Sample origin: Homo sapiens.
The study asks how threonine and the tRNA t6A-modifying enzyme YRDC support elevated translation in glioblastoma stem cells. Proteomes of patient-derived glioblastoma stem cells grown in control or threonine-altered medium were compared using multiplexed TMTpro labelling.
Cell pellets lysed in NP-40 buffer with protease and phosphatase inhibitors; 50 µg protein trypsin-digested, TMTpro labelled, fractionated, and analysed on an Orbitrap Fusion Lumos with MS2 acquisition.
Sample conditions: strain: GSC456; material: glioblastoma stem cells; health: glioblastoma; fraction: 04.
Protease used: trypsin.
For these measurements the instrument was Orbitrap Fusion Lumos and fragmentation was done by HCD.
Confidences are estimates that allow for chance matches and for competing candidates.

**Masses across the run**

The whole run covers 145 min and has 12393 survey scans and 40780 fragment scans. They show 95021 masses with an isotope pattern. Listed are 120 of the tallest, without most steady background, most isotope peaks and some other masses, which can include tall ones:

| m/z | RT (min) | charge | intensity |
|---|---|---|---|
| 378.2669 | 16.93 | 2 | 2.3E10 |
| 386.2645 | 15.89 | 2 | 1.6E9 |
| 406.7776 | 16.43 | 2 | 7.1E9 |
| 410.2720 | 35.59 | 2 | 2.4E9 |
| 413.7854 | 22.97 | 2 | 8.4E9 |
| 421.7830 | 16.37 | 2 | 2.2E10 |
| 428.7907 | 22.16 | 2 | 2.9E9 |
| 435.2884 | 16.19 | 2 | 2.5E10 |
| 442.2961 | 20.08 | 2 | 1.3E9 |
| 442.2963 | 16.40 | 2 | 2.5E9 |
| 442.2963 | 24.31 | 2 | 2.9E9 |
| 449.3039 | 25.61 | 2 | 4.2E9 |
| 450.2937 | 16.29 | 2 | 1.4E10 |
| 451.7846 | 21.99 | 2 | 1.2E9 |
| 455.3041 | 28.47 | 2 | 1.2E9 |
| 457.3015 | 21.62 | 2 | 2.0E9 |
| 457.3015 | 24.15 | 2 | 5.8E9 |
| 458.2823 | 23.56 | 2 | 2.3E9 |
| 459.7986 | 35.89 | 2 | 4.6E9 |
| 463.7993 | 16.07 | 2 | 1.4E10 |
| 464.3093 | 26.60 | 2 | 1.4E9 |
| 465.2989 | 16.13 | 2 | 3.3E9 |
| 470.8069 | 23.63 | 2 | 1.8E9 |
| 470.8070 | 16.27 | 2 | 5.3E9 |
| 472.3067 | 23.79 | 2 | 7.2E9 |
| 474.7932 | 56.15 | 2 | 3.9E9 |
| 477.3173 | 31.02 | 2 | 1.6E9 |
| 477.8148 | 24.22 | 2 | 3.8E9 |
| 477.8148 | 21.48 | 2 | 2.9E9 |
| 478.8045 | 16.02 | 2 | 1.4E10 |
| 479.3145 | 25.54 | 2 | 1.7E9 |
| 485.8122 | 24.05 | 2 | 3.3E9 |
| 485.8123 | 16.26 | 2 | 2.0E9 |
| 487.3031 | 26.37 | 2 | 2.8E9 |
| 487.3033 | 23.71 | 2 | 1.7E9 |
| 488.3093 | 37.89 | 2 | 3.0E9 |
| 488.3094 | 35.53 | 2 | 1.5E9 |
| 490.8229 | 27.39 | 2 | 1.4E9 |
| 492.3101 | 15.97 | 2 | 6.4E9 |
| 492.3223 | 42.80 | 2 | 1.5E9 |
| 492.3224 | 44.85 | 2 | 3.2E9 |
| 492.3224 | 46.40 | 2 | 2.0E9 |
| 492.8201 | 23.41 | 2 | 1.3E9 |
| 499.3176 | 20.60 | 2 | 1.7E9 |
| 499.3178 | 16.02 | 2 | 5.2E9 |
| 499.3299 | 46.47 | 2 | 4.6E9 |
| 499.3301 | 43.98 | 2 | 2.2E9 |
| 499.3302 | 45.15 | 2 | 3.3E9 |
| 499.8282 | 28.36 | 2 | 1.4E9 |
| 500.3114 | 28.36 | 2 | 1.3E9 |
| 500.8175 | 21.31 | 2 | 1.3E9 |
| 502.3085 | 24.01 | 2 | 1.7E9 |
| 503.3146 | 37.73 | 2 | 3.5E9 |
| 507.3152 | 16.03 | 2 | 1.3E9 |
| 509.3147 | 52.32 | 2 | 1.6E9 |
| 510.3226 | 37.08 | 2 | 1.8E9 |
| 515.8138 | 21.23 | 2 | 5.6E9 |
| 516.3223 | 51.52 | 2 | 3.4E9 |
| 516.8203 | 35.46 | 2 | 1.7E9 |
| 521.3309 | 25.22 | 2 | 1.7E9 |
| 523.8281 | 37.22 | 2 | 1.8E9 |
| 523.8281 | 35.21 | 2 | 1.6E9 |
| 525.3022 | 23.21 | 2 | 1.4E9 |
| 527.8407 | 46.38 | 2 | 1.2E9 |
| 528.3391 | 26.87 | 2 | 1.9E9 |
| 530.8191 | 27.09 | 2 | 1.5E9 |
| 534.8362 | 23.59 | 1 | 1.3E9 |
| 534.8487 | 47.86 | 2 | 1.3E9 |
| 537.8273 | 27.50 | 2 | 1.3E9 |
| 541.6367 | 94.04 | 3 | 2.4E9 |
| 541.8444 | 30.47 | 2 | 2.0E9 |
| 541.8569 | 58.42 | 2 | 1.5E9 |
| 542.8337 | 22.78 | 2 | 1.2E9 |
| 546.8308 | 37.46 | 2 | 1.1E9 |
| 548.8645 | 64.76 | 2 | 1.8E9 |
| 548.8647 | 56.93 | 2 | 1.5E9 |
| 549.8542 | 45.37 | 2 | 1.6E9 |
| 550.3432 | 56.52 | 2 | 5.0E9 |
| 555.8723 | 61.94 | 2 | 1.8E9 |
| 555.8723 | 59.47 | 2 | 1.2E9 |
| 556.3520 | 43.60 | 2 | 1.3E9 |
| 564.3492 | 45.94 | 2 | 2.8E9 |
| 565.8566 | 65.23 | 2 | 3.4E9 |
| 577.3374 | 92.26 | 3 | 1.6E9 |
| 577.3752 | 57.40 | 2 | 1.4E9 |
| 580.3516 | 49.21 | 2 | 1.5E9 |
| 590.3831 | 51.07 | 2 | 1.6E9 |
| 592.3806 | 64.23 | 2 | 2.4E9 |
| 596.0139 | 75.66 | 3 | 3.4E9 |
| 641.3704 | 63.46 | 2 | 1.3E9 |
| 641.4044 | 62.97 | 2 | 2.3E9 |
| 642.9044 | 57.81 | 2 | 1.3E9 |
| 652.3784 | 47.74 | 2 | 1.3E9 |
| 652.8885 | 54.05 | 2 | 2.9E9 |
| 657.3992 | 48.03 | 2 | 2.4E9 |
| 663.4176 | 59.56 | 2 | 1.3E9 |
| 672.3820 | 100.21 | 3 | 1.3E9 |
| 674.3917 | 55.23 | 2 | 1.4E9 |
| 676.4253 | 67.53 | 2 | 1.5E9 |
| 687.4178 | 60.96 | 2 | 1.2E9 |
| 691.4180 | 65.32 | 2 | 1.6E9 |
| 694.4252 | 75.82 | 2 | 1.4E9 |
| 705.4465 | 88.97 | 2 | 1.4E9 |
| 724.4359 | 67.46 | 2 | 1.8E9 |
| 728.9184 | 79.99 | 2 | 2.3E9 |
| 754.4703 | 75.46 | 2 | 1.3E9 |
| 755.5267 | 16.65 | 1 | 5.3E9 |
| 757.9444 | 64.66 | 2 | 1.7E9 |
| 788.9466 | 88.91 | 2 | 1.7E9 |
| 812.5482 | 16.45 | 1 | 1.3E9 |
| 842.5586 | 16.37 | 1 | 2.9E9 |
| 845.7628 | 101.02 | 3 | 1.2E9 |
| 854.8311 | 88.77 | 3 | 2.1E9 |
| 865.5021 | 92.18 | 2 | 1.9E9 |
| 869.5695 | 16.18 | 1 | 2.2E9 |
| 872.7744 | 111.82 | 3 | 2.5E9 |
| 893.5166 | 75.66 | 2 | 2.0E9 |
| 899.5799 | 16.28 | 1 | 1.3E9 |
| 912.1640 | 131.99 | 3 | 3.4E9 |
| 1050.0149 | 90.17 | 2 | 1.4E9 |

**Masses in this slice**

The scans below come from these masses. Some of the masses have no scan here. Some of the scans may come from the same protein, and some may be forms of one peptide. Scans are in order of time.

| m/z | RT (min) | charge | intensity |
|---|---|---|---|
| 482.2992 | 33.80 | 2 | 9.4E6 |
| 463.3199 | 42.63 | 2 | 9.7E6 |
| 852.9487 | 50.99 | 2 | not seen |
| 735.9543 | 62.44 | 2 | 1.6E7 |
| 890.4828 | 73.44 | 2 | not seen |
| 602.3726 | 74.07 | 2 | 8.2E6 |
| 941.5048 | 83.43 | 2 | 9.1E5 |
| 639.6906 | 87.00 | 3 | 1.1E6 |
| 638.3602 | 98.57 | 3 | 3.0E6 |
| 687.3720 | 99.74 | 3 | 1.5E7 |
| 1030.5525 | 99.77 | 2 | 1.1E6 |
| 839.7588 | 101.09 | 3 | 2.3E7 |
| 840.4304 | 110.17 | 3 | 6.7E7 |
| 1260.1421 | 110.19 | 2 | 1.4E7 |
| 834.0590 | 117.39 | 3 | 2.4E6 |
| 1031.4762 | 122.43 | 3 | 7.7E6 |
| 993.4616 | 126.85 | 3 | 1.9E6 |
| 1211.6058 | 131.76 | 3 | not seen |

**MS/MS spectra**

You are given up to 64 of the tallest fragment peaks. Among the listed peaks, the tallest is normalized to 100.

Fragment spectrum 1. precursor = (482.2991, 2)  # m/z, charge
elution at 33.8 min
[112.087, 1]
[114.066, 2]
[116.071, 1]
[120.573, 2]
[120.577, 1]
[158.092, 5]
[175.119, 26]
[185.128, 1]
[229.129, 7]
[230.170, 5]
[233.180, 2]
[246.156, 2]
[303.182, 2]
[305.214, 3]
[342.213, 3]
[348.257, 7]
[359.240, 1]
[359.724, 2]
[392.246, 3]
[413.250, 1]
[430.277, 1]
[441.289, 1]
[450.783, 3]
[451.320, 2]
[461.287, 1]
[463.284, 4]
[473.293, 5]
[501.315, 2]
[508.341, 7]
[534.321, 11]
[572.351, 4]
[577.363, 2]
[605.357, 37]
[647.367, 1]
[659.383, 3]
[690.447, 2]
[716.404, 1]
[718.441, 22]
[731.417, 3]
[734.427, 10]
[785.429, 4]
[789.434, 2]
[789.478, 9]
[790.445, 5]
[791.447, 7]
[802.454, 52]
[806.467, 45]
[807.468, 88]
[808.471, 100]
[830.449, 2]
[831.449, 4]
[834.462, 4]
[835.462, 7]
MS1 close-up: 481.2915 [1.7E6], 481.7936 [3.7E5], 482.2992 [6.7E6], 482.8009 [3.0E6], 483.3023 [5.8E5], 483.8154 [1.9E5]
ID: (tmtpro)-SAAALAR - almost certain
From: Isoform 5 of Branched-chain-amino-acid aminotransferase, cytosolic (BCAT1, P54687-5) (or a close relative)
Fragment matches:
[112.087, 1] "immonium R-NH3"
[114.066, 2] "n/a"
[116.071, 1] "n/a"
[120.573, 2] "n/a"
[120.577, 1] "n/a"
[158.092, 5] "y1-NH3"
[175.119, 26] "y1"
[185.128, 1] "n/a"
[229.129, 7] "y2-NH3"
[230.170, 5] "n/a"
[233.180, 2] "n/a"
[246.156, 2] "y2"
[303.182, 2] "n/a"
[305.214, 3] "cleaved tag"
[342.213, 3] "y3-NH3"
[348.257, 7] "n/a"
[359.240, 1] "y3"
[359.724, 2] "n/a"
[392.246, 3] "b1"
[413.250, 1] "y4-NH3"
[430.277, 1] "y4"
[441.289, 1] "n/a"
[450.783, 3] "n/a"
[451.320, 2] "n/a"
[461.287, 1] "n/a"
[463.284, 4] "b2"
[473.293, 5] "p-H2O^2"
[501.315, 2] "y5"
[508.341, 7] "n/a"
[534.321, 11] "b3"
[572.351, 4] "y6"
[577.363, 2] "a4"
[605.357, 37] "b4"
[647.367, 1] "n/a"
[659.383, 3] "n/a"
[690.447, 2] "a5"
[716.404, 1] "n/a"
[718.441, 22] "b5"
[731.417, 3] "n/a"
[734.427, 10] "n/a"
[785.429, 4] "n/a"
[789.434, 2] "n/a"
[789.478, 9] "b6"
[790.445, 5] "n/a"
[791.447, 7] "n/a"
[802.454, 52] "n/a"
[806.467, 45] "n/a"
[807.468, 88] "n/a"
[808.471, 100] "n/a"
[830.449, 2] "n/a"
[831.449, 4] "n/a"
[834.462, 4] "n/a"
[835.462, 7] "n/a"

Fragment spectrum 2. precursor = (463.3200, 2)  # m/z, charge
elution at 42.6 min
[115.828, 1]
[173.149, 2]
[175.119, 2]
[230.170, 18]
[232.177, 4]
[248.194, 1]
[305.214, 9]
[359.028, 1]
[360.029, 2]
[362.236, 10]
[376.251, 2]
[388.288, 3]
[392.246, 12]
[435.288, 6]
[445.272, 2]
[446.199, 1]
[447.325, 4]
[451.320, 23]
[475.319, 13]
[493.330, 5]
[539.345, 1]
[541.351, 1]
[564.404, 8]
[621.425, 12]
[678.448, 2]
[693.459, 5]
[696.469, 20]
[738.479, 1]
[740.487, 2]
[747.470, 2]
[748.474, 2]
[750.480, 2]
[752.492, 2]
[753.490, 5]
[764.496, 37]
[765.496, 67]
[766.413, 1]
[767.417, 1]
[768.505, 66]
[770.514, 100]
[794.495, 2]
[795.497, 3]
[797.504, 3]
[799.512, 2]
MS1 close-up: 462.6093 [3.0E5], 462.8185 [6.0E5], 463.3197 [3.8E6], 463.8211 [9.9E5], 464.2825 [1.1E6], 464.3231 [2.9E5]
ID: no peptide assigned

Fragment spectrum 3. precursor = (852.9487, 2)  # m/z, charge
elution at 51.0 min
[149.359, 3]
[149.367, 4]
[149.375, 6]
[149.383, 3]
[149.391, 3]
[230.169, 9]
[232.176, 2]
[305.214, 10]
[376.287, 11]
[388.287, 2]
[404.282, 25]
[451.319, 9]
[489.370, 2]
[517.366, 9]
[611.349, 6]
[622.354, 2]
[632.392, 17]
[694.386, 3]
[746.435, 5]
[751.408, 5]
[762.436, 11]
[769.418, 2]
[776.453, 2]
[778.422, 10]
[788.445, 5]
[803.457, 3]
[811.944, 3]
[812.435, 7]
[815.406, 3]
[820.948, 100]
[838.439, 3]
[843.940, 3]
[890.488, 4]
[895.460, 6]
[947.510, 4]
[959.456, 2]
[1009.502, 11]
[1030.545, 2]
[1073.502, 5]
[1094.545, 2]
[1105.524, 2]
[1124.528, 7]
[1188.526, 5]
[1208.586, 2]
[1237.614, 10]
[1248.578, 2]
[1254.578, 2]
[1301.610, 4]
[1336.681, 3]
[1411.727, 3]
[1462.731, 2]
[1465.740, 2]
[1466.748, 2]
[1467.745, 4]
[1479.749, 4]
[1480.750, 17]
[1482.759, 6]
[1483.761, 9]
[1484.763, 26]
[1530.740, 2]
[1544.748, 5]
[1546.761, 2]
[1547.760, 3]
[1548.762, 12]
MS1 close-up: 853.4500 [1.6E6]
ID: (tmtpro)-VIDNGSGM(ox)C(cam)K(tmtpro) - almost certain
From: Actin, cytoplasmic 2 (ACTG1, P63261) (or a close relative)
Fragment matches:
[149.359, 3] "n/a"
[149.367, 4] "n/a"
[149.375, 6] "n/a"
[149.383, 3] "n/a"
[149.391, 3] "n/a"
[230.169, 9] "n/a"
[232.176, 2] "n/a"
[305.214, 10] "cleaved tag"
[376.287, 11] "a1"
[388.287, 2] "n/a"
[404.282, 25] "b1"
[451.319, 9] "y1"
[489.370, 2] "a2"
[517.366, 9] "b2"
[611.349, 6] "y2"
[622.354, 2] "n/a"
[632.392, 17] "b3"
[694.386, 3] "y3-CH4SO"
[746.435, 5] "b4"
[751.408, 5] "y4-CH4SO"
[762.436, 11] "n/a"
[769.418, 2] "n/a"
[776.453, 2] "n/a"
[778.422, 10] "n/a"
[788.445, 5] "n/a"
[803.457, 3] "b5"
[811.944, 3] "n/a"
[812.435, 7] "n/a"
[815.406, 3] "y4"
[820.948, 100] "p-CH4SO^2"
[838.439, 3] "y5-CH4SO"
[843.940, 3] "p-H2O^2"
[890.488, 4] "b6"
[895.460, 6] "y6-CH4SO"
[947.510, 4] "b7"
[959.456, 2] "y6"
[1009.502, 11] "y7-CH4SO"
[1030.545, 2] "b8-CH4SO"
[1073.502, 5] "y7"
[1094.545, 2] "b8"
[1105.524, 2] "n/a"
[1124.528, 7] "y8-CH4SO"
[1188.526, 5] "y8"
[1208.586, 2] "n/a"
[1237.614, 10] "y9-CH4SO"
[1248.578, 2] "n/a"
[1254.578, 2] "b9"
[1301.610, 4] "y9"
[1336.681, 3] "n/a"
[1411.727, 3] "n/a"
[1462.731, 2] "n/a"
[1465.740, 2] "n/a"
[1466.748, 2] "n/a"
[1467.745, 4] "n/a"
[1479.749, 4] "n/a"
[1480.750, 17] "n/a"
[1482.759, 6] "n/a"
[1483.761, 9] "n/a"
[1484.763, 26] "n/a"
[1530.740, 2] "n/a"
[1544.748, 5] "n/a"
[1546.761, 2] "n/a"
[1547.760, 3] "n/a"
[1548.762, 12] "n/a"

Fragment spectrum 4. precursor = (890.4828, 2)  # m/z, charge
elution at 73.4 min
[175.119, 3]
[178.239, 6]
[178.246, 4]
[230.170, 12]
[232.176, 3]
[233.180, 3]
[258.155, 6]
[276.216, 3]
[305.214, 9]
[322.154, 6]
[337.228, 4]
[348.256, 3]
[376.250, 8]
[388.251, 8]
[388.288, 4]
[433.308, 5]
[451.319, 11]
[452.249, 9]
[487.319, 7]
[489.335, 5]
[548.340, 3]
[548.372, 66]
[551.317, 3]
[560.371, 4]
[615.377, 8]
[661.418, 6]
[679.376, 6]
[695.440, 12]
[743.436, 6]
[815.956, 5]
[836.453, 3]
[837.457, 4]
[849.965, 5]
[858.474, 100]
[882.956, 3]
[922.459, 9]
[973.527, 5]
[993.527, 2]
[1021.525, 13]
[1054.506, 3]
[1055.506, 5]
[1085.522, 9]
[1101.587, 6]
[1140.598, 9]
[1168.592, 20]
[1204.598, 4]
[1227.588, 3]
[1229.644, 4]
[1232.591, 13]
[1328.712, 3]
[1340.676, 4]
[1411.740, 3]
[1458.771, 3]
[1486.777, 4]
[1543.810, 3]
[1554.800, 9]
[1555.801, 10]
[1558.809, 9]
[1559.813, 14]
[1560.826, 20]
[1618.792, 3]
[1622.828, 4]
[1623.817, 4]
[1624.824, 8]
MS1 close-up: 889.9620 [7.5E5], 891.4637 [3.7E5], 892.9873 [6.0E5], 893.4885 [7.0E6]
ID: (tmtpro)-M(ox)VQQDYFPK(tmtpro) - almost certain
From: Ran GTPase-activating protein 1 (RANGAP1, P46060)
Fragment matches:
[175.119, 3] "n/a"
[178.239, 6] "n/a"
[178.246, 4] "n/a"
[230.170, 12] "n/a"
[232.176, 3] "n/a"
[233.180, 3] "n/a"
[258.155, 6] "n/a"
[276.216, 3] "n/a"
[305.214, 9] "cleaved tag"
[322.154, 6] "n/a"
[337.228, 4] "n/a"
[348.256, 3] "n/a"
[376.250, 8] "n/a"
[388.251, 8] "n/a"
[388.288, 4] "n/a"
[433.308, 5] "y1-H2O"
[451.319, 11] "y1"
[452.249, 9] "b1"
[487.319, 7] "b2-CH4SO"
[489.335, 5] "n/a"
[548.340, 3] "n/a"
[548.372, 66] "y2"
[551.317, 3] "b2"
[560.371, 4] "n/a"
[615.377, 8] "b3-CH4SO"
[661.418, 6] "n/a"
[679.376, 6] "b3"
[695.440, 12] "y3"
[743.436, 6] "b4-CH4SO"
[815.956, 5] "n/a"
[836.453, 3] "n/a"
[837.457, 4] "n/a"
[849.965, 5] "n/a"
[858.474, 100] "n/a"
[882.956, 3] "n/a"
[922.459, 9] "b5"
[973.527, 5] "y5"
[993.527, 2] "n/a"
[1021.525, 13] "b6-CH4SO"
[1054.506, 3] "n/a"
[1055.506, 5] "n/a"
[1085.522, 9] "b6"
[1101.587, 6] "y6"
[1140.598, 9] "n/a"
[1168.592, 20] "b7-CH4SO"
[1204.598, 4] "a7"
[1227.588, 3] "n/a"
[1229.644, 4] "y7"
[1232.591, 13] "b7"
[1328.712, 3] "y8"
[1340.676, 4] "n/a"
[1411.740, 3] "n/a"
[1458.771, 3] "n/a"
[1486.777, 4] "n/a"
[1543.810, 3] "n/a"
[1554.800, 9] "n/a"
[1555.801, 10] "n/a"
[1558.809, 9] "n/a"
[1559.813, 14] "n/a"
[1560.826, 20] "n/a"
[1618.792, 3] "n/a"
[1622.828, 4] "n/a"
[1623.817, 4] "n/a"
[1624.824, 8] "n/a"

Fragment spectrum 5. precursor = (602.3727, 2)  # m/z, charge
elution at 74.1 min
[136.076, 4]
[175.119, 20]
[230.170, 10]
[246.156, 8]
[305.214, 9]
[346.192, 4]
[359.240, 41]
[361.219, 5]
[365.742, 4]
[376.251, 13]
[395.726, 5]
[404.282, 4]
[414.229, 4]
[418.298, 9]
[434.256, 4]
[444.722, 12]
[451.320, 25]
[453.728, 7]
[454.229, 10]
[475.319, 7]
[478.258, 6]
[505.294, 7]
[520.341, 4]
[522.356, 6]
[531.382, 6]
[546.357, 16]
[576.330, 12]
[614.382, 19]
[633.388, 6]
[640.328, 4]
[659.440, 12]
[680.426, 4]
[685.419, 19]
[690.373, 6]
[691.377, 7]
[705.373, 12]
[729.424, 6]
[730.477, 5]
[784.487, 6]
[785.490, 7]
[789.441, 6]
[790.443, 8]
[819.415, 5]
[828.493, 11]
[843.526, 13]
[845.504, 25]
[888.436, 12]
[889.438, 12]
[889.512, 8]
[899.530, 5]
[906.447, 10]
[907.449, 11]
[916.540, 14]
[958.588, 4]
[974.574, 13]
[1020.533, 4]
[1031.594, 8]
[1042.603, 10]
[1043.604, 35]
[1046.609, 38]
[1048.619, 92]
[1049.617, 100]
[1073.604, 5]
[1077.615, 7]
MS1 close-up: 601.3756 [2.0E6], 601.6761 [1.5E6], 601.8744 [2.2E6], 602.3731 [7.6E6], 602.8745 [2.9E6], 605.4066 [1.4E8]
ID: (tmtpro)-AVAIADAIR - almost certain
From: Ran GTPase-activating protein 1 (RANGAP1, P46060)
Fragment matches:
[136.076, 4] "n/a"
[175.119, 20] "y1"
[230.170, 10] "n/a"
[246.156, 8] "n/a"
[305.214, 9] "cleaved tag"
[346.192, 4] "n/a"
[359.240, 41] "y3"
[361.219, 5] "n/a"
[365.742, 4] "n/a"
[376.251, 13] "b1"
[395.726, 5] "n/a"
[404.282, 4] "n/a"
[414.229, 4] "n/a"
[418.298, 9] "n/a"
[434.256, 4] "n/a"
[444.722, 12] "n/a"
[451.320, 25] "n/a"
[453.728, 7] "n/a"
[454.229, 10] "n/a"
[475.319, 7] "b2"
[478.258, 6] "n/a"
[505.294, 7] "n/a"
[520.341, 4] "n/a"
[522.356, 6] "n/a"
[531.382, 6] "n/a"
[546.357, 16] "b3"
[576.330, 12] "n/a"
[614.382, 19] "n/a"
[633.388, 6] "n/a"
[640.328, 4] "n/a"
[659.440, 12] "b4"
[680.426, 4] "n/a"
[685.419, 19] "n/a"
[690.373, 6] "n/a"
[691.377, 7] "n/a"
[705.373, 12] "n/a"
[729.424, 6] "y7"
[730.477, 5] "b5"
[784.487, 6] "n/a"
[785.490, 7] "n/a"
[789.441, 6] "n/a"
[790.443, 8] "n/a"
[819.415, 5] "n/a"
[828.493, 11] "y8"
[843.526, 13] "n/a"
[845.504, 25] "b6"
[888.436, 12] "n/a"
[889.438, 12] "n/a"
[889.512, 8] "n/a"
[899.530, 5] "n/a"
[906.447, 10] "n/a"
[907.449, 11] "n/a"
[916.540, 14] "b7"
[958.588, 4] "n/a"
[974.574, 13] "n/a"
[1020.533, 4] "n/a"
[1031.594, 8] "n/a"
[1042.603, 10] "n/a"
[1043.604, 35] "n/a"
[1046.609, 38] "n/a"
[1048.619, 92] "n/a"
[1049.617, 100] "n/a"
[1073.604, 5] "n/a"
[1077.615, 7] "n/a"

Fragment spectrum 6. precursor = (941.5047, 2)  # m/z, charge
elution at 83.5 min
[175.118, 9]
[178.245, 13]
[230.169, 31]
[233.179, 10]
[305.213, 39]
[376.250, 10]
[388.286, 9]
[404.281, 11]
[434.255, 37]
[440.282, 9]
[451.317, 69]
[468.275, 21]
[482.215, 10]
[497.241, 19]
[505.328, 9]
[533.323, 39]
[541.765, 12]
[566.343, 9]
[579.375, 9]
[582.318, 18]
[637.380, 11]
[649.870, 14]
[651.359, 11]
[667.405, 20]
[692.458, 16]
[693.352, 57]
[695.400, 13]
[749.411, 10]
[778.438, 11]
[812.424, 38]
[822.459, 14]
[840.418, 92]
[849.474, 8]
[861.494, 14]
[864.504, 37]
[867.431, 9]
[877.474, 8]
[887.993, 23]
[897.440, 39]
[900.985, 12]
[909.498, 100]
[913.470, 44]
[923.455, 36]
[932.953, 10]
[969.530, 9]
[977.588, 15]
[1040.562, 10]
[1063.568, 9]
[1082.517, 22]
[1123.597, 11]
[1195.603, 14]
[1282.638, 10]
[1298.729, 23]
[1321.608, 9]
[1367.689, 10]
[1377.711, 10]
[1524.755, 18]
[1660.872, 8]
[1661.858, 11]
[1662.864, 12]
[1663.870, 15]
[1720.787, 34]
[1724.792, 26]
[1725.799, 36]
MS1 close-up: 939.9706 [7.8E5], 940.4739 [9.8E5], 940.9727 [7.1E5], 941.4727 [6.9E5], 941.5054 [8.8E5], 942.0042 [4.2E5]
ID: (tmtpro)-YNIM(ox)AFNAADK(tmtpro) - almost certain
From: General transcription factor IIF subunit 1 (GTF2F1, P35269)
Fragment matches:
[175.118, 9] "n/a"
[178.245, 13] "n/a"
[230.169, 31] "n/a"
[233.179, 10] "n/a"
[305.213, 39] "cleaved tag"
[376.250, 10] "n/a"
[388.286, 9] "n/a"
[404.281, 11] "n/a"
[434.255, 37] "n/a"
[440.282, 9] "a1"
[451.317, 69] "y1"
[468.275, 21] "b1"
[482.215, 10] "n/a"
[497.241, 19] "n/a"
[505.328, 9] "n/a"
[533.323, 39] "n/a"
[541.765, 12] "n/a"
[566.343, 9] "y2"
[579.375, 9] "n/a"
[582.318, 18] "b2"
[637.380, 11] "y3"
[649.870, 14] "n/a"
[651.359, 11] "n/a"
[667.405, 20] "a3"
[692.458, 16] "n/a"
[693.352, 57] "n/a"
[695.400, 13] "b3"
[749.411, 10] "n/a"
[778.438, 11] "b4-CH4SO"
[812.424, 38] "n/a"
[822.459, 14] "y5"
[840.418, 92] "n/a"
[849.474, 8] "b5-CH4SO"
[861.494, 14] "n/a"
[864.504, 37] "n/a"
[867.431, 9] "n/a"
[877.474, 8] "n/a"
[887.993, 23] "n/a"
[897.440, 39] "n/a"
[900.985, 12] "n/a"
[909.498, 100] "p-CH4SO^2"
[913.470, 44] "b5"
[923.455, 36] "n/a"
[932.953, 10] "n/a"
[969.530, 9] "y6"
[977.588, 15] "n/a"
[1040.562, 10] "y7"
[1063.568, 9] "n/a"
[1082.517, 22] "n/a"
[1123.597, 11] "y8-CH4SO"
[1195.603, 14] "n/a"
[1282.638, 10] "n/a"
[1298.729, 23] "n/a"
[1321.608, 9] "n/a"
[1367.689, 10] "b10-CH4SO"
[1377.711, 10] "n/a"
[1524.755, 18] "n/a"
[1660.872, 8] "n/a"
[1661.858, 11] "n/a"
[1662.864, 12] "n/a"
[1663.870, 15] "n/a"
[1720.787, 34] "n/a"
[1724.792, 26] "n/a"
[1725.799, 36] "n/a"

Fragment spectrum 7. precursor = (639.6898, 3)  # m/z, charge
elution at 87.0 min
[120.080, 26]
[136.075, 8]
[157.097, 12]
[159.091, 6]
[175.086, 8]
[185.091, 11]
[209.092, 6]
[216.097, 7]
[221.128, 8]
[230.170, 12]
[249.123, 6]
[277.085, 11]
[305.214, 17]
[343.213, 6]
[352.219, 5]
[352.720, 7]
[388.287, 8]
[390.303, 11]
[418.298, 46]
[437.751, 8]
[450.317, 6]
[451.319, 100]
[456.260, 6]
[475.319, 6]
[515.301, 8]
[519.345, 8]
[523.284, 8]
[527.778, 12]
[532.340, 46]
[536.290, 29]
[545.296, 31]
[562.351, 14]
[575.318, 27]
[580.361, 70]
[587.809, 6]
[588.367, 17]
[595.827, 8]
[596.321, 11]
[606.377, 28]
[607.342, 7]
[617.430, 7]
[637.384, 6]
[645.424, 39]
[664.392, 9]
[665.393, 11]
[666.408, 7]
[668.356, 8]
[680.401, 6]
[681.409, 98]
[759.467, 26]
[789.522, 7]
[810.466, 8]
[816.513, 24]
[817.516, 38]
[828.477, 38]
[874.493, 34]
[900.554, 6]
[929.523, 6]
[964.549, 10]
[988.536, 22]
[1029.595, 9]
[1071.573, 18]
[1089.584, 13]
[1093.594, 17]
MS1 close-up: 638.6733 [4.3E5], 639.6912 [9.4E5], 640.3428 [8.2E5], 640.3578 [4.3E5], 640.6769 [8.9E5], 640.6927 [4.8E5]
ID: (tmtpro)-INLNDNTFTEK(tmtpro) - almost certain
From: Ran GTPase-activating protein 1 (RANGAP1, P46060)
Fragment matches:
[120.080, 26] "immonium F"
[136.075, 8] "n/a"
[157.097, 12] "n/a"
[159.091, 6] "n/a"
[175.086, 8] "n/a"
[185.091, 11] "n/a"
[209.092, 6] "n/a"
[216.097, 7] "int. NT"
[221.128, 8] "int. TF-CO"
[230.170, 12] "n/a"
[249.123, 6] "int. TF"
[277.085, 11] "n/a"
[305.214, 17] "cleaved tag"
[343.213, 6] "n/a"
[352.219, 5] "n/a"
[352.720, 7] "n/a"
[388.287, 8] "n/a"
[390.303, 11] "a1"
[418.298, 46] "b1"
[437.751, 8] "n/a"
[450.317, 6] "n/a"
[451.319, 100] "y1"
[456.260, 6] "y5-H2O^2"
[475.319, 6] "n/a"
[515.301, 8] "n/a"
[519.345, 8] "n/a"
[523.284, 8] "n/a"
[527.778, 12] "n/a"
[532.340, 46] "b2"
[536.290, 29] "n/a"
[545.296, 31] "n/a"
[562.351, 14] "y2-H2O"
[575.318, 27] "n/a"
[580.361, 70] "y2"
[587.809, 6] "n/a"
[588.367, 17] "n/a"
[595.827, 8] "n/a"
[596.321, 11] "n/a"
[606.377, 28] "n/a"
[607.342, 7] "n/a"
[617.430, 7] "a3"
[637.384, 6] "n/a"
[645.424, 39] "b3"
[664.392, 9] "n/a"
[665.393, 11] "n/a"
[666.408, 7] "n/a"
[668.356, 8] "n/a"
[680.401, 6] "n/a"
[681.409, 98] "y3"
[759.467, 26] "b4"
[789.522, 7] "n/a"
[810.466, 8] "y4-H2O"
[816.513, 24] "n/a"
[817.516, 38] "n/a"
[828.477, 38] "y4"
[874.493, 34] "b5"
[900.554, 6] "n/a"
[929.523, 6] "y5"
[964.549, 10] "n/a"
[988.536, 22] "b6"
[1029.595, 9] "n/a"
[1071.573, 18] "b7-H2O"
[1089.584, 13] "b7"
[1093.594, 17] "n/a"

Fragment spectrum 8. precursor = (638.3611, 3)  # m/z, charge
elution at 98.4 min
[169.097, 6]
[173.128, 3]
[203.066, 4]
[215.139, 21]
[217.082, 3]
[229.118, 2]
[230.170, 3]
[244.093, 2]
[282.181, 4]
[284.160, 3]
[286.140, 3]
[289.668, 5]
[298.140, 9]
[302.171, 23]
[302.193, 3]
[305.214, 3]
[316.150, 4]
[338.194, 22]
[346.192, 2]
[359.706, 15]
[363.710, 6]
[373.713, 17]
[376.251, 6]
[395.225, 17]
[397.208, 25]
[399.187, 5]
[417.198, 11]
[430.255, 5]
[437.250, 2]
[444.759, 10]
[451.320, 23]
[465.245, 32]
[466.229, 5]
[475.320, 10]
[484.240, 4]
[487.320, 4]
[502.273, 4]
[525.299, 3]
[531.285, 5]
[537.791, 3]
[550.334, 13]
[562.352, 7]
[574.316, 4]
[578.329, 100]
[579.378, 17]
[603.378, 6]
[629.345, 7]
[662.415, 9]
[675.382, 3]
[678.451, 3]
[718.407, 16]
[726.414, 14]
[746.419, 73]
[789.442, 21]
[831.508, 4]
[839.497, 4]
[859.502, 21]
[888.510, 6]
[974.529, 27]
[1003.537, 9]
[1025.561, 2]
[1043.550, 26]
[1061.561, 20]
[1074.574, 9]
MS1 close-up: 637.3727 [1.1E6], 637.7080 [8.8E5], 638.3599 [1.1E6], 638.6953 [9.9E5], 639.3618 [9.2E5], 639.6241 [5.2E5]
ID: (tmtpro)-AVQDAVDALM(ox)QK(tmtpro) - almost certain
From: Ran GTPase-activating protein 1 (RANGAP1, P46060)
Fragment matches:
[169.097, 6] "n/a"
[173.128, 3] "n/a"
[203.066, 4] "n/a"
[215.139, 21] "n/a"
[217.082, 3] "n/a"
[229.118, 2] "n/a"
[230.170, 3] "n/a"
[244.093, 2] "n/a"
[282.181, 4] "n/a"
[284.160, 3] "n/a"
[286.140, 3] "int. DAV"
[289.668, 5] "n/a"
[298.140, 9] "n/a"
[302.171, 23] "n/a"
[302.193, 3] "n/a"
[305.214, 3] "cleaved tag"
[316.150, 4] "n/a"
[338.194, 22] "n/a"
[346.192, 2] "n/a"
[359.706, 15] "n/a"
[363.710, 6] "y3^2"
[373.713, 17] "n/a"
[376.251, 6] "b1"
[395.225, 17] "n/a"
[397.208, 25] "n/a"
[399.187, 5] "n/a"
[417.198, 11] "n/a"
[430.255, 5] "n/a"
[437.250, 2] "n/a"
[444.759, 10] "n/a"
[451.320, 23] "y1"
[465.245, 32] "n/a"
[466.229, 5] "n/a"
[475.320, 10] "b2"
[484.240, 4] "n/a"
[487.320, 4] "n/a"
[502.273, 4] "n/a"
[525.299, 3] "n/a"
[531.285, 5] "n/a"
[537.791, 3] "n/a"
[550.334, 13] "n/a"
[562.352, 7] "y2-NH3"
[574.316, 4] "n/a"
[578.329, 100] "n/a"
[579.378, 17] "y2"
[603.378, 6] "b3"
[629.345, 7] "n/a"
[662.415, 9] "y3-CH4SO"
[675.382, 3] "n/a"
[678.451, 3] "n/a"
[718.407, 16] "b4"
[726.414, 14] "y3"
[746.419, 73] "n/a"
[789.442, 21] "b5"
[831.508, 4] "n/a"
[839.497, 4] "y4"
[859.502, 21] "n/a"
[888.510, 6] "b6"
[974.529, 27] "n/a"
[1003.537, 9] "b7"
[1025.561, 2] "y6"
[1043.550, 26] "n/a"
[1061.561, 20] "n/a"
[1074.574, 9] "b8"

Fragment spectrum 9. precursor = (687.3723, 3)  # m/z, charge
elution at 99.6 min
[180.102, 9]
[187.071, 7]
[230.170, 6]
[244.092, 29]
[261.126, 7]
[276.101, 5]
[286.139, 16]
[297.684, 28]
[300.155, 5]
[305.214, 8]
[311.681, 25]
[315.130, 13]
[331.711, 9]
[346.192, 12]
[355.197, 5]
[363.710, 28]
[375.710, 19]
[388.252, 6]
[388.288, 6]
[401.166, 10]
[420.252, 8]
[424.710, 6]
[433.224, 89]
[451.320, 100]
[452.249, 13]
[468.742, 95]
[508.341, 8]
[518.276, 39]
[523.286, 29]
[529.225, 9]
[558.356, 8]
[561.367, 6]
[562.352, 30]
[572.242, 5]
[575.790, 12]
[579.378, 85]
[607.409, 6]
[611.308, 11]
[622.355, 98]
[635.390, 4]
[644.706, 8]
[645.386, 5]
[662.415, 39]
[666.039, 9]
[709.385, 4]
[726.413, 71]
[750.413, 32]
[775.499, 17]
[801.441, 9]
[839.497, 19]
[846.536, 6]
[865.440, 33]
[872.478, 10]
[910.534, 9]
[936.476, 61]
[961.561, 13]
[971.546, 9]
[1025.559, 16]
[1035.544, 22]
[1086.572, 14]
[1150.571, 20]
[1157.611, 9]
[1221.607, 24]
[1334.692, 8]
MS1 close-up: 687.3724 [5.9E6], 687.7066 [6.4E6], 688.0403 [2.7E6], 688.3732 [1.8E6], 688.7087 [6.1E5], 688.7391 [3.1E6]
Compared with scan 8, the neutral mass is about 147.03 Da heavier. The peaks in common include scan 8's y1, y2, y3, y3^2, y4 and y6. Moved by the same mass: scan 8's b1 to 523.29 (b2 here), b2 to 622.36 (b3 here), b3 to 750.41 (b4 here), b4 to 865.44 (b5 here), b5 to 936.48 (b6 here).
ID: (tmtpro)-M(ox)AVQDAVDALM(ox)QK(tmtpro) - almost certain
From: Ran GTPase-activating protein 1 (RANGAP1, P46060)
Fragment matches:
[180.102, 9] "n/a"
[187.071, 7] "int. DA"
[230.170, 6] "n/a"
[244.092, 29] "int. QD"
[261.126, 7] "int. LM(ox)"
[276.101, 5] "int. M(ox)Q"
[286.139, 16] "int. DAV"
[297.684, 28] "n/a"
[300.155, 5] "int. DAL"
[305.214, 8] "cleaved tag"
[311.681, 25] "n/a"
[315.130, 13] "int. QDA"
[331.711, 9] "y3-CH4SO^2"
[346.192, 12] "n/a"
[355.197, 5] "y3-NH3^2"
[363.710, 28] "y3^2"
[375.710, 19] "n/a"
[388.252, 6] "y4-CH4SO^2"
[388.288, 6] "n/a"
[401.166, 10] "int. DAVD"
[420.252, 8] "y4^2"
[424.710, 6] "n/a"
[433.224, 89] "n/a"
[451.320, 100] "y1"
[452.249, 13] "b1"
[468.742, 95] "n/a"
[508.341, 8] "n/a"
[518.276, 39] "n/a"
[523.286, 29] "b2"
[529.225, 9] "n/a"
[558.356, 8] "b3-CH4SO"
[561.367, 6] "y2-H2O"
[562.352, 30] "y2-NH3"
[572.242, 5] "n/a"
[575.790, 12] "n/a"
[579.378, 85] "y2"
[607.409, 6] "n/a"
[611.308, 11] "n/a"
[622.355, 98] "b3"
[635.390, 4] "n/a"
[644.706, 8] "n/a"
[645.386, 5] "n/a"
[662.415, 39] "y3-CH4SO"
[666.039, 9] "p-CH4SO^3"
[709.385, 4] "y3-NH3"
[726.413, 71] "y3"
[750.413, 32] "b4"
[775.499, 17] "y4-CH4SO"
[801.441, 9] "b5-CH4SO"
[839.497, 19] "y4"
[846.536, 6] "y5-CH4SO"
[865.440, 33] "b5"
[872.478, 10] "b6-CH4SO"
[910.534, 9] "y5"
[936.476, 61] "b6"
[961.561, 13] "y6-CH4SO"
[971.546, 9] "b7-CH4SO"
[1025.559, 16] "y6"
[1035.544, 22] "b7"
[1086.572, 14] "b8-CH4SO"
[1150.571, 20] "b8"
[1157.611, 9] "b9-CH4SO"
[1221.607, 24] "b9"
[1334.692, 8] "b10"

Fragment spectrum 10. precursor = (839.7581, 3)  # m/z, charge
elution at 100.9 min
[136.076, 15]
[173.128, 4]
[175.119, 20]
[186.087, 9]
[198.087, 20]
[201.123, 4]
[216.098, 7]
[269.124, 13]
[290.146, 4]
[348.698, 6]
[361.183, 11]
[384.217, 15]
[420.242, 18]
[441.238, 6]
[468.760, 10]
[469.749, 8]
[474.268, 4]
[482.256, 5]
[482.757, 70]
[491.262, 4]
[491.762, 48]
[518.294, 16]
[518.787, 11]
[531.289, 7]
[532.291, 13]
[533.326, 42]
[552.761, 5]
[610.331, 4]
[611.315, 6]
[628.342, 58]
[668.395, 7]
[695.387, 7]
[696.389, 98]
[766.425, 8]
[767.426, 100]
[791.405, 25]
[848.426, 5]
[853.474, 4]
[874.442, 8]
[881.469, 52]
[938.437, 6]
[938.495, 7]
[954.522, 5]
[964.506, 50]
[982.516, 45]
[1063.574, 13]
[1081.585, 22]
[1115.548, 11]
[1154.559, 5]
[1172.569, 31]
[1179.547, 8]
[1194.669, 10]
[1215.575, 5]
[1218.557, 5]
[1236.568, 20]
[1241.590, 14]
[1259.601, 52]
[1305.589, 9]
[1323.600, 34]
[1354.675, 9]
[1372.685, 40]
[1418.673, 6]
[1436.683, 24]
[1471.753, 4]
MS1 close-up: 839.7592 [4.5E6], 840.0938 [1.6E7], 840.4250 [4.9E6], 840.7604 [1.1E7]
ID: (tmtpro)-DLYANTVLSGGT(-h2o)TM(ox)YPGIADR - about even; or (tmtpro)-DLYANTVLSGGTT(-h2o)M(ox)YPGIADR - about even
Too few site-determining ions to place the modification firmly.
From: Actin, cytoplasmic 2 (ACTG1, P63261) (or a close relative)
Fragment matches for the leading candidate:
[136.076, 15] "immonium Y"
[173.128, 4] "int. TV-CO"
[175.119, 20] "y1"
[186.087, 9] "int. AN"
[198.087, 20] "int. GGT(-h2o)"
[201.123, 4] "int. TV"
[216.098, 7] "int. NT"
[269.124, 13] "n/a"
[290.146, 4] "y2"
[348.698, 6] "n/a"
[361.183, 11] "y3"
[384.217, 15] "n/a"
[420.242, 18] "b1"
[441.238, 6] "n/a"
[468.760, 10] "n/a"
[469.749, 8] "n/a"
[474.268, 4] "y4"
[482.256, 5] "n/a"
[482.757, 70] "n/a"
[491.262, 4] "n/a"
[491.762, 48] "n/a"
[518.294, 16] "n/a"
[518.787, 11] "n/a"
[531.289, 7] "y5"
[532.291, 13] "n/a"
[533.326, 42] "b2"
[552.761, 5] "y10-H2O^2"
[610.331, 4] "y6-H2O"
[611.315, 6] "y6-NH3"
[628.342, 58] "y6"
[668.395, 7] "a3"
[695.387, 7] "n/a"
[696.389, 98] "b3"
[766.425, 8] "n/a"
[767.426, 100] "b4"
[791.405, 25] "y7"
[848.426, 5] "n/a"
[853.474, 4] "a5"
[874.442, 8] "y8-CH4SO"
[881.469, 52] "b5"
[938.437, 6] "y8"
[938.495, 7] "n/a"
[954.522, 5] "a6"
[964.506, 50] "b6-H2O"
[982.516, 45] "b6"
[1063.574, 13] "b7-H2O"
[1081.585, 22] "b7"
[1115.548, 11] "y11-CH4SO"
[1154.559, 5] "n/a"
[1172.569, 31] "y12-CH4SO"
[1179.547, 8] "y11"
[1194.669, 10] "b8"
[1215.575, 5] "n/a"
[1218.557, 5] "y12-H2O"
[1236.568, 20] "y12"
[1241.590, 14] "n/a"
[1259.601, 52] "y13-CH4SO"
[1305.589, 9] "y13-H2O"
[1323.600, 34] "y13"
[1354.675, 9] "n/a"
[1372.685, 40] "y14-CH4SO"
[1418.673, 6] "y14-H2O"
[1436.683, 24] "y14"
[1471.753, 4] "y15-CH4SO"

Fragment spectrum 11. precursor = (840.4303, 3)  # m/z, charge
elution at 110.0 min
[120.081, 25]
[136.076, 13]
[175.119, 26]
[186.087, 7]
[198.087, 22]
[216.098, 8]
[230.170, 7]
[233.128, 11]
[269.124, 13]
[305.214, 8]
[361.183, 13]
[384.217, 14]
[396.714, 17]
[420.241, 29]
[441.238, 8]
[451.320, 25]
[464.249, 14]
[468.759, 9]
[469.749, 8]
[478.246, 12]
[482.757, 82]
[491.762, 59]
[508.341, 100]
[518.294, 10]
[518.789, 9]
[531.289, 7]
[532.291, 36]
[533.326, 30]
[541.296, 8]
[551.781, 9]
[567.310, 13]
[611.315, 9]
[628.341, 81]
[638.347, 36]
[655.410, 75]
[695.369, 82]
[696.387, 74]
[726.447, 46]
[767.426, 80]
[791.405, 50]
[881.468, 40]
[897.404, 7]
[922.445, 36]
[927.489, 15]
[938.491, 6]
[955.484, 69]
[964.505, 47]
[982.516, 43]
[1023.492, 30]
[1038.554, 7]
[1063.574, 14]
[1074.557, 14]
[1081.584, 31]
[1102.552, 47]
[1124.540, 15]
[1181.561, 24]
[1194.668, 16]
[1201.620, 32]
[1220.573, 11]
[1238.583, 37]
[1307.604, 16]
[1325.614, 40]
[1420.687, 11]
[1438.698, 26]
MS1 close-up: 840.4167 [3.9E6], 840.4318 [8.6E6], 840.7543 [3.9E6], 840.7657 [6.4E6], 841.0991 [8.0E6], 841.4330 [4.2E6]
ID: (tmtpro)-DLYANTVLSGGTTMYPGIADR - almost certain
From: Actin, cytoplasmic 2 (ACTG1, P63261) (or a close relative)
Fragment matches:
[120.081, 25] "n/a"
[136.076, 13] "immonium Y"
[175.119, 26] "y1"
[186.087, 7] "int. AN"
[198.087, 22] "int. NT-H2O"
[216.098, 8] "int. NT"
[230.170, 7] "n/a"
[233.128, 11] "n/a"
[269.124, 13] "n/a"
[305.214, 8] "cleaved tag"
[361.183, 13] "y3"
[384.217, 14] "n/a"
[396.714, 17] "n/a"
[420.241, 29] "b1"
[441.238, 8] "n/a"
[451.320, 25] "n/a"
[464.249, 14] "n/a"
[468.759, 9] "n/a"
[469.749, 8] "n/a"
[478.246, 12] "n/a"
[482.757, 82] "n/a"
[491.762, 59] "n/a"
[508.341, 100] "n/a"
[518.294, 10] "n/a"
[518.789, 9] "n/a"
[531.289, 7] "y5"
[532.291, 36] "n/a"
[533.326, 30] "b2"
[541.296, 8] "n/a"
[551.781, 9] "n/a"
[567.310, 13] "n/a"
[611.315, 9] "y6-NH3"
[628.341, 81] "y6"
[638.347, 36] "n/a"
[655.410, 75] "n/a"
[695.369, 82] "n/a"
[696.387, 74] "b3"
[726.447, 46] "n/a"
[767.426, 80] "b4"
[791.405, 50] "y7"
[881.468, 40] "b5"
[897.404, 7] "n/a"
[922.445, 36] "y8"
[927.489, 15] "n/a"
[938.491, 6] "n/a"
[955.484, 69] "n/a"
[964.505, 47] "b6-H2O"
[982.516, 43] "b6"
[1023.492, 30] "y9"
[1038.554, 7] "n/a"
[1063.574, 14] "b7-H2O"
[1074.557, 14] "n/a"
[1081.584, 31] "b7"
[1102.552, 47] "n/a"
[1124.540, 15] "y10"
[1181.561, 24] "y11"
[1194.668, 16] "b8"
[1201.620, 32] "n/a"
[1220.573, 11] "y12-H2O"
[1238.583, 37] "y12"
[1307.604, 16] "y13-H2O"
[1325.614, 40] "y13"
[1420.687, 11] "y14-H2O"
[1438.698, 26] "y14"

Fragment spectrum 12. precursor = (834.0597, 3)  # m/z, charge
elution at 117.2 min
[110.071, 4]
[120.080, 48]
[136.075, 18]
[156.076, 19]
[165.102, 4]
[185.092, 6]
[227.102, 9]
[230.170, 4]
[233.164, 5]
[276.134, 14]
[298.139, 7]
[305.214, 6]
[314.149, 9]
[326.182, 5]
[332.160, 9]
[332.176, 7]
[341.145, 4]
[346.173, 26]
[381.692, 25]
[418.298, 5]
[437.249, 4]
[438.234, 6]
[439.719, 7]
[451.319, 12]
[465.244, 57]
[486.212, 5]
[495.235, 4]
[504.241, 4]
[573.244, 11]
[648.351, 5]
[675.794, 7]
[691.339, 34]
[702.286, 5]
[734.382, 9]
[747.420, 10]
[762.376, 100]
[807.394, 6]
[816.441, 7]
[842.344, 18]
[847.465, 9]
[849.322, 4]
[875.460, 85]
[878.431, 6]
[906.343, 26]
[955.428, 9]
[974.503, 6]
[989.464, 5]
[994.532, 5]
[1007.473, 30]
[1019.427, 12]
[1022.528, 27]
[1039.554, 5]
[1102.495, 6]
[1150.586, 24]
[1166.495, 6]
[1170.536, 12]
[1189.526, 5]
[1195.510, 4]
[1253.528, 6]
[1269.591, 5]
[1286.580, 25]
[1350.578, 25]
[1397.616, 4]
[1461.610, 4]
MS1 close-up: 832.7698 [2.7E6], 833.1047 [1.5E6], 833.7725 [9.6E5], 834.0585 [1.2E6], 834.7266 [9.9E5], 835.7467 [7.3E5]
ID: (tmtpro)-C(cam)PEALFQPSFLGM(ox)ESC(cam)GIH - almost certain
From: Actin, cytoplasmic 2 (ACTG1, P63261) (or a close relative)
Fragment matches:
[110.071, 4] "immonium H"
[120.080, 48] "immonium F"
[136.075, 18] "n/a"
[156.076, 19] "y1"
[165.102, 4] "n/a"
[185.092, 6] "int. PS"
[227.102, 9] "int. PE"
[230.170, 4] "n/a"
[233.164, 5] "n/a"
[276.134, 14] "int. FQ"
[298.139, 7] "int. PEA"
[305.214, 6] "cleaved tag"
[314.149, 9] "int. PSF-H2O"
[326.182, 5] "y3"
[332.160, 9] "int. PSF"
[332.176, 7] "n/a"
[341.145, 4] "n/a"
[346.173, 26] "n/a"
[381.692, 25] "n/a"
[418.298, 5] "n/a"
[437.249, 4] "a1"
[438.234, 6] "n/a"
[439.719, 7] "n/a"
[451.319, 12] "n/a"
[465.244, 57] "b1"
[486.212, 5] "y4"
[495.235, 4] "n/a"
[504.241, 4] "n/a"
[573.244, 11] "y5"
[648.351, 5] "n/a"
[675.794, 7] "y12^2"
[691.339, 34] "b3"
[702.286, 5] "y6"
[734.382, 9] "a4"
[747.420, 10] "n/a"
[762.376, 100] "b4"
[807.394, 6] "n/a"
[816.441, 7] "n/a"
[842.344, 18] "y8-CH4SO"
[847.465, 9] "a5"
[849.322, 4] "y7"
[875.460, 85] "b5"
[878.431, 6] "n/a"
[906.343, 26] "y8"
[955.428, 9] "y9-CH4SO"
[974.503, 6] "n/a"
[989.464, 5] "n/a"
[994.532, 5] "a6"
[1007.473, 30] "n/a"
[1019.427, 12] "y9"
[1022.528, 27] "b6"
[1039.554, 5] "n/a"
[1102.495, 6] "y10-CH4SO"
[1150.586, 24] "b7"
[1166.495, 6] "y10"
[1170.536, 12] "n/a"
[1189.526, 5] "y11-CH4SO"
[1195.510, 4] "n/a"
[1253.528, 6] "y11"
[1269.591, 5] "n/a"
[1286.580, 25] "y12-CH4SO"
[1350.578, 25] "y12"
[1397.616, 4] "n/a"
[1461.610, 4] "y13-NH3"

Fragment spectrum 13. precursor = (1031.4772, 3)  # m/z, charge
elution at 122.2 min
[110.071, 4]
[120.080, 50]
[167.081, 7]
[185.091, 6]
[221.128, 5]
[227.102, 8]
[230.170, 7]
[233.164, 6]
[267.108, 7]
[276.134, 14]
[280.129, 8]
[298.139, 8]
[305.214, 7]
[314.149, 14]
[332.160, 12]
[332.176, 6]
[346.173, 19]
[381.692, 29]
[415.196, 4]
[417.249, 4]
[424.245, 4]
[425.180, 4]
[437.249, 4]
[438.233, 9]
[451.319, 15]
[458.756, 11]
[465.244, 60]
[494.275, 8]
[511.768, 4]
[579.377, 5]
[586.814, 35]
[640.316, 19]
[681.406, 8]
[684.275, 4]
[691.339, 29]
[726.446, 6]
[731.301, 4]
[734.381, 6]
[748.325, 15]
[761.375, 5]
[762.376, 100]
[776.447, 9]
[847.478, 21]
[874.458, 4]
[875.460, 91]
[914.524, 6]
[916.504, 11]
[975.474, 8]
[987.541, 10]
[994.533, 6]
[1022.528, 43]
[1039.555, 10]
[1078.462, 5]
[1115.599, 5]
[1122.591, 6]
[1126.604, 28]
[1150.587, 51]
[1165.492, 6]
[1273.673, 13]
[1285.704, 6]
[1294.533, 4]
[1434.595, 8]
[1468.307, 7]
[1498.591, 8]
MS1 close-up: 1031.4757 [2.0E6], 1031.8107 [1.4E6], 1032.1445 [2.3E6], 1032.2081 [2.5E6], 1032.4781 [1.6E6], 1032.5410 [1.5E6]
Relative to scan 12, the neutral mass is about 592.25 Da heavier. Shared peaks include scan 12's b1, b3, b4, b5, b6 and b7. Moved by the same mass: scan 12's y1 to 748.33 (y6 here), y4 to 1078.46 (y9 here), y5 to 1165.49 (y10 here), y6 to 1294.53 (y11 here), y8 to 1498.59 (y13 here).
ID: (tmtpro)-C(cam)PEALFQPSFLGM(ox)ESC(cam)GIHETTFN - almost certain
From: Actin, cytoplasmic 2 (ACTG1, P63261) (or a close relative)
Fragment matches:
[110.071, 4] "immonium H"
[120.080, 50] "immonium F"
[167.081, 7] "int. PS-H2O"
[185.091, 6] "int. PS"
[221.128, 5] "n/a"
[227.102, 8] "int. PE"
[230.170, 7] "n/a"
[233.164, 6] "n/a"
[267.108, 7] "int. HE"
[276.134, 14] "int. FQ"
[280.129, 8] "y2"
[298.139, 8] "int. PEA"
[305.214, 7] "cleaved tag"
[314.149, 14] "int. PSF-H2O"
[332.160, 12] "int. PSF"
[332.176, 6] "n/a"
[346.173, 19] "n/a"
[381.692, 29] "n/a"
[415.196, 4] "n/a"
[417.249, 4] "n/a"
[424.245, 4] "n/a"
[425.180, 4] "n/a"
[437.249, 4] "a1"
[438.233, 9] "n/a"
[451.319, 15] "n/a"
[458.756, 11] "n/a"
[465.244, 60] "b1"
[494.275, 8] "n/a"
[511.768, 4] "n/a"
[579.377, 5] "n/a"
[586.814, 35] "n/a"
[640.316, 19] "n/a"
[681.406, 8] "n/a"
[684.275, 4] "n/a"
[691.339, 29] "b3"
[726.446, 6] "n/a"
[731.301, 4] "y6-NH3"
[734.381, 6] "a4"
[748.325, 15] "y6"
[761.375, 5] "n/a"
[762.376, 100] "b4"
[776.447, 9] "n/a"
[847.478, 21] "n/a"
[874.458, 4] "n/a"
[875.460, 91] "b5"
[914.524, 6] "n/a"
[916.504, 11] "n/a"
[975.474, 8] "n/a"
[987.541, 10] "n/a"
[994.533, 6] "a6"
[1022.528, 43] "b6"
[1039.555, 10] "n/a"
[1078.462, 5] "y9"
[1115.599, 5] "n/a"
[1122.591, 6] "a7"
[1126.604, 28] "n/a"
[1150.587, 51] "b7"
[1165.492, 6] "y10"
[1273.673, 13] "n/a"
[1285.704, 6] "n/a"
[1294.533, 4] "y11"
[1434.595, 8] "y13-CH4SO"
[1468.307, 7] "n/a"
[1498.591, 8] "y13"

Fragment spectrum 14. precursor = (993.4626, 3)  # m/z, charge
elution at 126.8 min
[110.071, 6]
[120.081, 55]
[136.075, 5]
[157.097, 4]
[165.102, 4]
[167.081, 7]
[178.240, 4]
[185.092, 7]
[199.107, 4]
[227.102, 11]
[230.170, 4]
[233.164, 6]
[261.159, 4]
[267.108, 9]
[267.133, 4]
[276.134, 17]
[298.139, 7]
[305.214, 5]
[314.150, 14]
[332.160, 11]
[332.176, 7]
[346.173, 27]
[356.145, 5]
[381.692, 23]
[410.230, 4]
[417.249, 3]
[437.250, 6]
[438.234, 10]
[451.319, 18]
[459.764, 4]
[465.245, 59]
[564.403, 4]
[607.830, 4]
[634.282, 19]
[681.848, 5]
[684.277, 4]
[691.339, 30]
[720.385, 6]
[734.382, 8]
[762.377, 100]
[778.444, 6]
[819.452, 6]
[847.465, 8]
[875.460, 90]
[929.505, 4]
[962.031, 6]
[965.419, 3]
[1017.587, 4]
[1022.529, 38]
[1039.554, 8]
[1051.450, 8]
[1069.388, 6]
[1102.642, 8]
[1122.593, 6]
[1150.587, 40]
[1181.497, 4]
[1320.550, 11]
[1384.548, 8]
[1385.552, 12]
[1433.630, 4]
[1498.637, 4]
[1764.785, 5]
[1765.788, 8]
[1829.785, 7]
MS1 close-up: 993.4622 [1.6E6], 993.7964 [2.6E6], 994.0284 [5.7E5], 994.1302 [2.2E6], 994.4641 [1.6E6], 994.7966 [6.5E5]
Relative to scan 13, the neutral mass is about 114.04 Da lighter. The peaks in common include scan 13's b1, b3, b4, b5, b6 and b7. Shifted by that mass: scan 13's y6 to 634.28 (y5 here), y10 to 1051.45 (y9 here), y13 to 1384.55 (y12 here).
ID: (tmtpro)-C(cam)PEALFQPSFLGM(ox)ESC(cam)GIHETTF - highly likely
From: Actin, cytoplasmic 2 (ACTG1, P63261) (or a close relative)
Fragment matches:
[110.071, 6] "immonium H"
[120.081, 55] "immonium F"
[136.075, 5] "n/a"
[157.097, 4] "int. PS-CO"
[165.102, 4] "n/a"
[167.081, 7] "int. PS-H2O"
[178.240, 4] "n/a"
[185.092, 7] "int. PS"
[199.107, 4] "int. PE-CO"
[227.102, 11] "int. PE"
[230.170, 4] "n/a"
[233.164, 6] "int. LF-CO"
[261.159, 4] "int. LF"
[267.108, 9] "int. HE"
[267.133, 4] "y2"
[276.134, 17] "int. FQ"
[298.139, 7] "int. PEA"
[305.214, 5] "cleaved tag"
[314.150, 14] "int. PSF-H2O"
[332.160, 11] "int. PSF"
[332.176, 7] "n/a"
[346.173, 27] "n/a"
[356.145, 5] "n/a"
[381.692, 23] "n/a"
[410.230, 4] "n/a"
[417.249, 3] "n/a"
[437.250, 6] "a1"
[438.234, 10] "n/a"
[451.319, 18] "n/a"
[459.764, 4] "n/a"
[465.245, 59] "b1"
[564.403, 4] "n/a"
[607.830, 4] "n/a"
[634.282, 19] "y5"
[681.848, 5] "n/a"
[684.277, 4] "n/a"
[691.339, 30] "b3"
[720.385, 6] "n/a"
[734.382, 8] "a4"
[762.377, 100] "b4"
[778.444, 6] "n/a"
[819.452, 6] "n/a"
[847.465, 8] "a5"
[875.460, 90] "b5"
[929.505, 4] "n/a"
[962.031, 6] "n/a"
[965.419, 3] "n/a"
[1017.587, 4] "n/a"
[1022.529, 38] "b6"
[1039.554, 8] "n/a"
[1051.450, 8] "y9"
[1069.388, 6] "n/a"
[1102.642, 8] "n/a"
[1122.593, 6] "a7"
[1150.587, 40] "b7"
[1181.497, 4] "n/a"
[1320.550, 11] "y12-CH4SO"
[1384.548, 8] "y12"
[1385.552, 12] "y12+i"
[1433.630, 4] "y13-CH4SO"
[1498.637, 4] "n/a"
[1764.785, 5] "y16-CH4SO"
[1765.788, 8] "y16-CH4SO+i"
[1829.785, 7] "n/a"

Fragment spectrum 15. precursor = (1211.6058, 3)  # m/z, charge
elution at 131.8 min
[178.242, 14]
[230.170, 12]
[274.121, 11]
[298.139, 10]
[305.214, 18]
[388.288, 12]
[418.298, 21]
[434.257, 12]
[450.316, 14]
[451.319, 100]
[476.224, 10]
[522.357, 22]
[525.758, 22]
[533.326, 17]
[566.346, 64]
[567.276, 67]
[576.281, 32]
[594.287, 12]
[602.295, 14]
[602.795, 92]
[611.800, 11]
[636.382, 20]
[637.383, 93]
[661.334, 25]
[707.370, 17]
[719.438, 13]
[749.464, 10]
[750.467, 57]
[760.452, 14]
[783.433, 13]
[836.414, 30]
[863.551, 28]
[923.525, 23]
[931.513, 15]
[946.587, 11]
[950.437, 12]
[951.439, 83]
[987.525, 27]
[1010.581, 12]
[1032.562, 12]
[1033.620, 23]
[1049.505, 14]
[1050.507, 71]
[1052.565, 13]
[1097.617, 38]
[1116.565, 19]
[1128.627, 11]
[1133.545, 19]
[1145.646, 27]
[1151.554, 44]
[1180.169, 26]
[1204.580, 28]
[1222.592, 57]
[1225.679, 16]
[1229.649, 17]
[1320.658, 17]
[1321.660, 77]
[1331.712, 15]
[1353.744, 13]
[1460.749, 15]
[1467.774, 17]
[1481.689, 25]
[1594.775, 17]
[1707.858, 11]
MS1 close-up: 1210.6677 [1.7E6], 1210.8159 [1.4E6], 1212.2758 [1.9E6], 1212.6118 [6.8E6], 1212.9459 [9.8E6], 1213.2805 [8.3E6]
ID: (tmtpro)-LDLNGNTLGEEGC(cam)EQLQEVLEGFNM(ox)AK(tmtpro) - almost certain
From: Ran GTPase-activating protein 1 (RANGAP1, P46060)
Fragment matches:
[178.242, 14] "n/a"
[230.170, 12] "n/a"
[274.121, 11] "n/a"
[298.139, 10] "n/a"
[305.214, 18] "cleaved tag"
[388.288, 12] "n/a"
[418.298, 21] "b1"
[434.257, 12] "n/a"
[450.316, 14] "n/a"
[451.319, 100] "y1"
[476.224, 10] "n/a"
[522.357, 22] "y2"
[525.758, 22] "n/a"
[533.326, 17] "b2"
[566.346, 64] "n/a"
[567.276, 67] "n/a"
[576.281, 32] "n/a"
[594.287, 12] "n/a"
[602.295, 14] "n/a"
[602.795, 92] "n/a"
[611.800, 11] "n/a"
[636.382, 20] "n/a"
[637.383, 93] "n/a"
[661.334, 25] "n/a"
[707.370, 17] "n/a"
[719.438, 13] "y4-CH4SO"
[749.464, 10] "n/a"
[750.467, 57] "n/a"
[760.452, 14] "b4"
[783.433, 13] "y4"
[836.414, 30] "n/a"
[863.551, 28] "n/a"
[923.525, 23] "y6-CH4SO"
[931.513, 15] "b6"
[946.587, 11] "n/a"
[950.437, 12] "n/a"
[951.439, 83] "n/a"
[987.525, 27] "y6"
[1010.581, 12] "n/a"
[1032.562, 12] "b7"
[1033.620, 23] "n/a"
[1049.505, 14] "n/a"
[1050.507, 71] "n/a"
[1052.565, 13] "y7-CH4SO"
[1097.617, 38] "n/a"
[1116.565, 19] "y7"
[1128.627, 11] "b8-NH3"
[1133.545, 19] "n/a"
[1145.646, 27] "b8"
[1151.554, 44] "y17^2"
[1180.169, 26] "n/a"
[1204.580, 28] "n/a"
[1222.592, 57] "n/a"
[1225.679, 16] "n/a"
[1229.649, 17] "y8"
[1320.658, 17] "n/a"
[1321.660, 77] "n/a"
[1331.712, 15] "b10"
[1353.744, 13] "n/a"
[1460.749, 15] "b11"
[1467.774, 17] "n/a"
[1481.689, 25] "n/a"
[1594.775, 17] "n/a"
[1707.858, 11] "n/a"

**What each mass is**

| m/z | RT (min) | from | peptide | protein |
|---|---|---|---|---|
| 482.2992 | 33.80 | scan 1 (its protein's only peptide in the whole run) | (tmtpro)-SAAALAR | BCAT1 (or a close relative) (rests on one peptide) |
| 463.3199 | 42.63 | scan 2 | unknown | - |
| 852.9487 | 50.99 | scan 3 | (tmtpro)-VIDNGSGM(ox)C(cam)K(tmtpro) | ACTG1 (or a close relative) |
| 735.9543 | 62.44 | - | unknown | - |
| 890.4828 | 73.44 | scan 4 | (tmtpro)-M(ox)VQQDYFPK(tmtpro) | RANGAP1 |
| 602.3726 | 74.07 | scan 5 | (tmtpro)-AVAIADAIR | RANGAP1 |
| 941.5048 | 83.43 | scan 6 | (tmtpro)-YNIM(ox)AFNAADK(tmtpro) | GTF2F1 |
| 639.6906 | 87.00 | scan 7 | (tmtpro)-INLNDNTFTEK(tmtpro) | RANGAP1 |
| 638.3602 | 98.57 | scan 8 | (tmtpro)-AVQDAVDALM(ox)QK(tmtpro) | RANGAP1 |
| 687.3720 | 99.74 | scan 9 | (tmtpro)-M(ox)AVQDAVDALM(ox)QK(tmtpro) | RANGAP1 |
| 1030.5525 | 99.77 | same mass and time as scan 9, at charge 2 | (tmtpro)-M(ox)AVQDAVDALM(ox)QK(tmtpro) | RANGAP1 |
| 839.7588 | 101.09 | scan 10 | (tmtpro)-DLYANTVLSGGT(-h2o)TM(ox)YPGIADR (site uncertain) | ACTG1 (or a close relative) |
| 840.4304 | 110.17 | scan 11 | (tmtpro)-DLYANTVLSGGTTMYPGIADR | ACTG1 (or a close relative) |
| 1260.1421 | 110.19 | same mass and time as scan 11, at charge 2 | (tmtpro)-DLYANTVLSGGTTMYPGIADR | ACTG1 (or a close relative) |
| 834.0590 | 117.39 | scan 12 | (tmtpro)-C(cam)PEALFQPSFLGM(ox)ESC(cam)GIH | ACTG1 (or a close relative) |
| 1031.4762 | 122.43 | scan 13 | (tmtpro)-C(cam)PEALFQPSFLGM(ox)ESC(cam)GIHETTFN | ACTG1 (or a close relative) |
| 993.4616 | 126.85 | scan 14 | (tmtpro)-C(cam)PEALFQPSFLGM(ox)ESC(cam)GIHETTF | ACTG1 (or a close relative) |
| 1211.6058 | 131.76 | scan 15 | (tmtpro)-LDLNGNTLGEEGC(cam)EQLQEVLEGFNM(ox)AK(tmtpro) | RANGAP1 |

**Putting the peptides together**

- Scans 3, 10, 11, 12, 13 and 14: 5 peptides of Actin, cytoplasmic 2 (ACTG1, P63261). These scans cover residues 9-18, 257-280 and 292-312 of its 375 residues. Each could also come from a close relative.
- Scans 4, 5, 7, 8, 9 and 15: 6 peptides of Ran GTPase-activating protein 1 (RANGAP1, P46060). These scans cover residues 241-251, 281-289, 326-352, 488-500 and 545-553 of its 587 residues.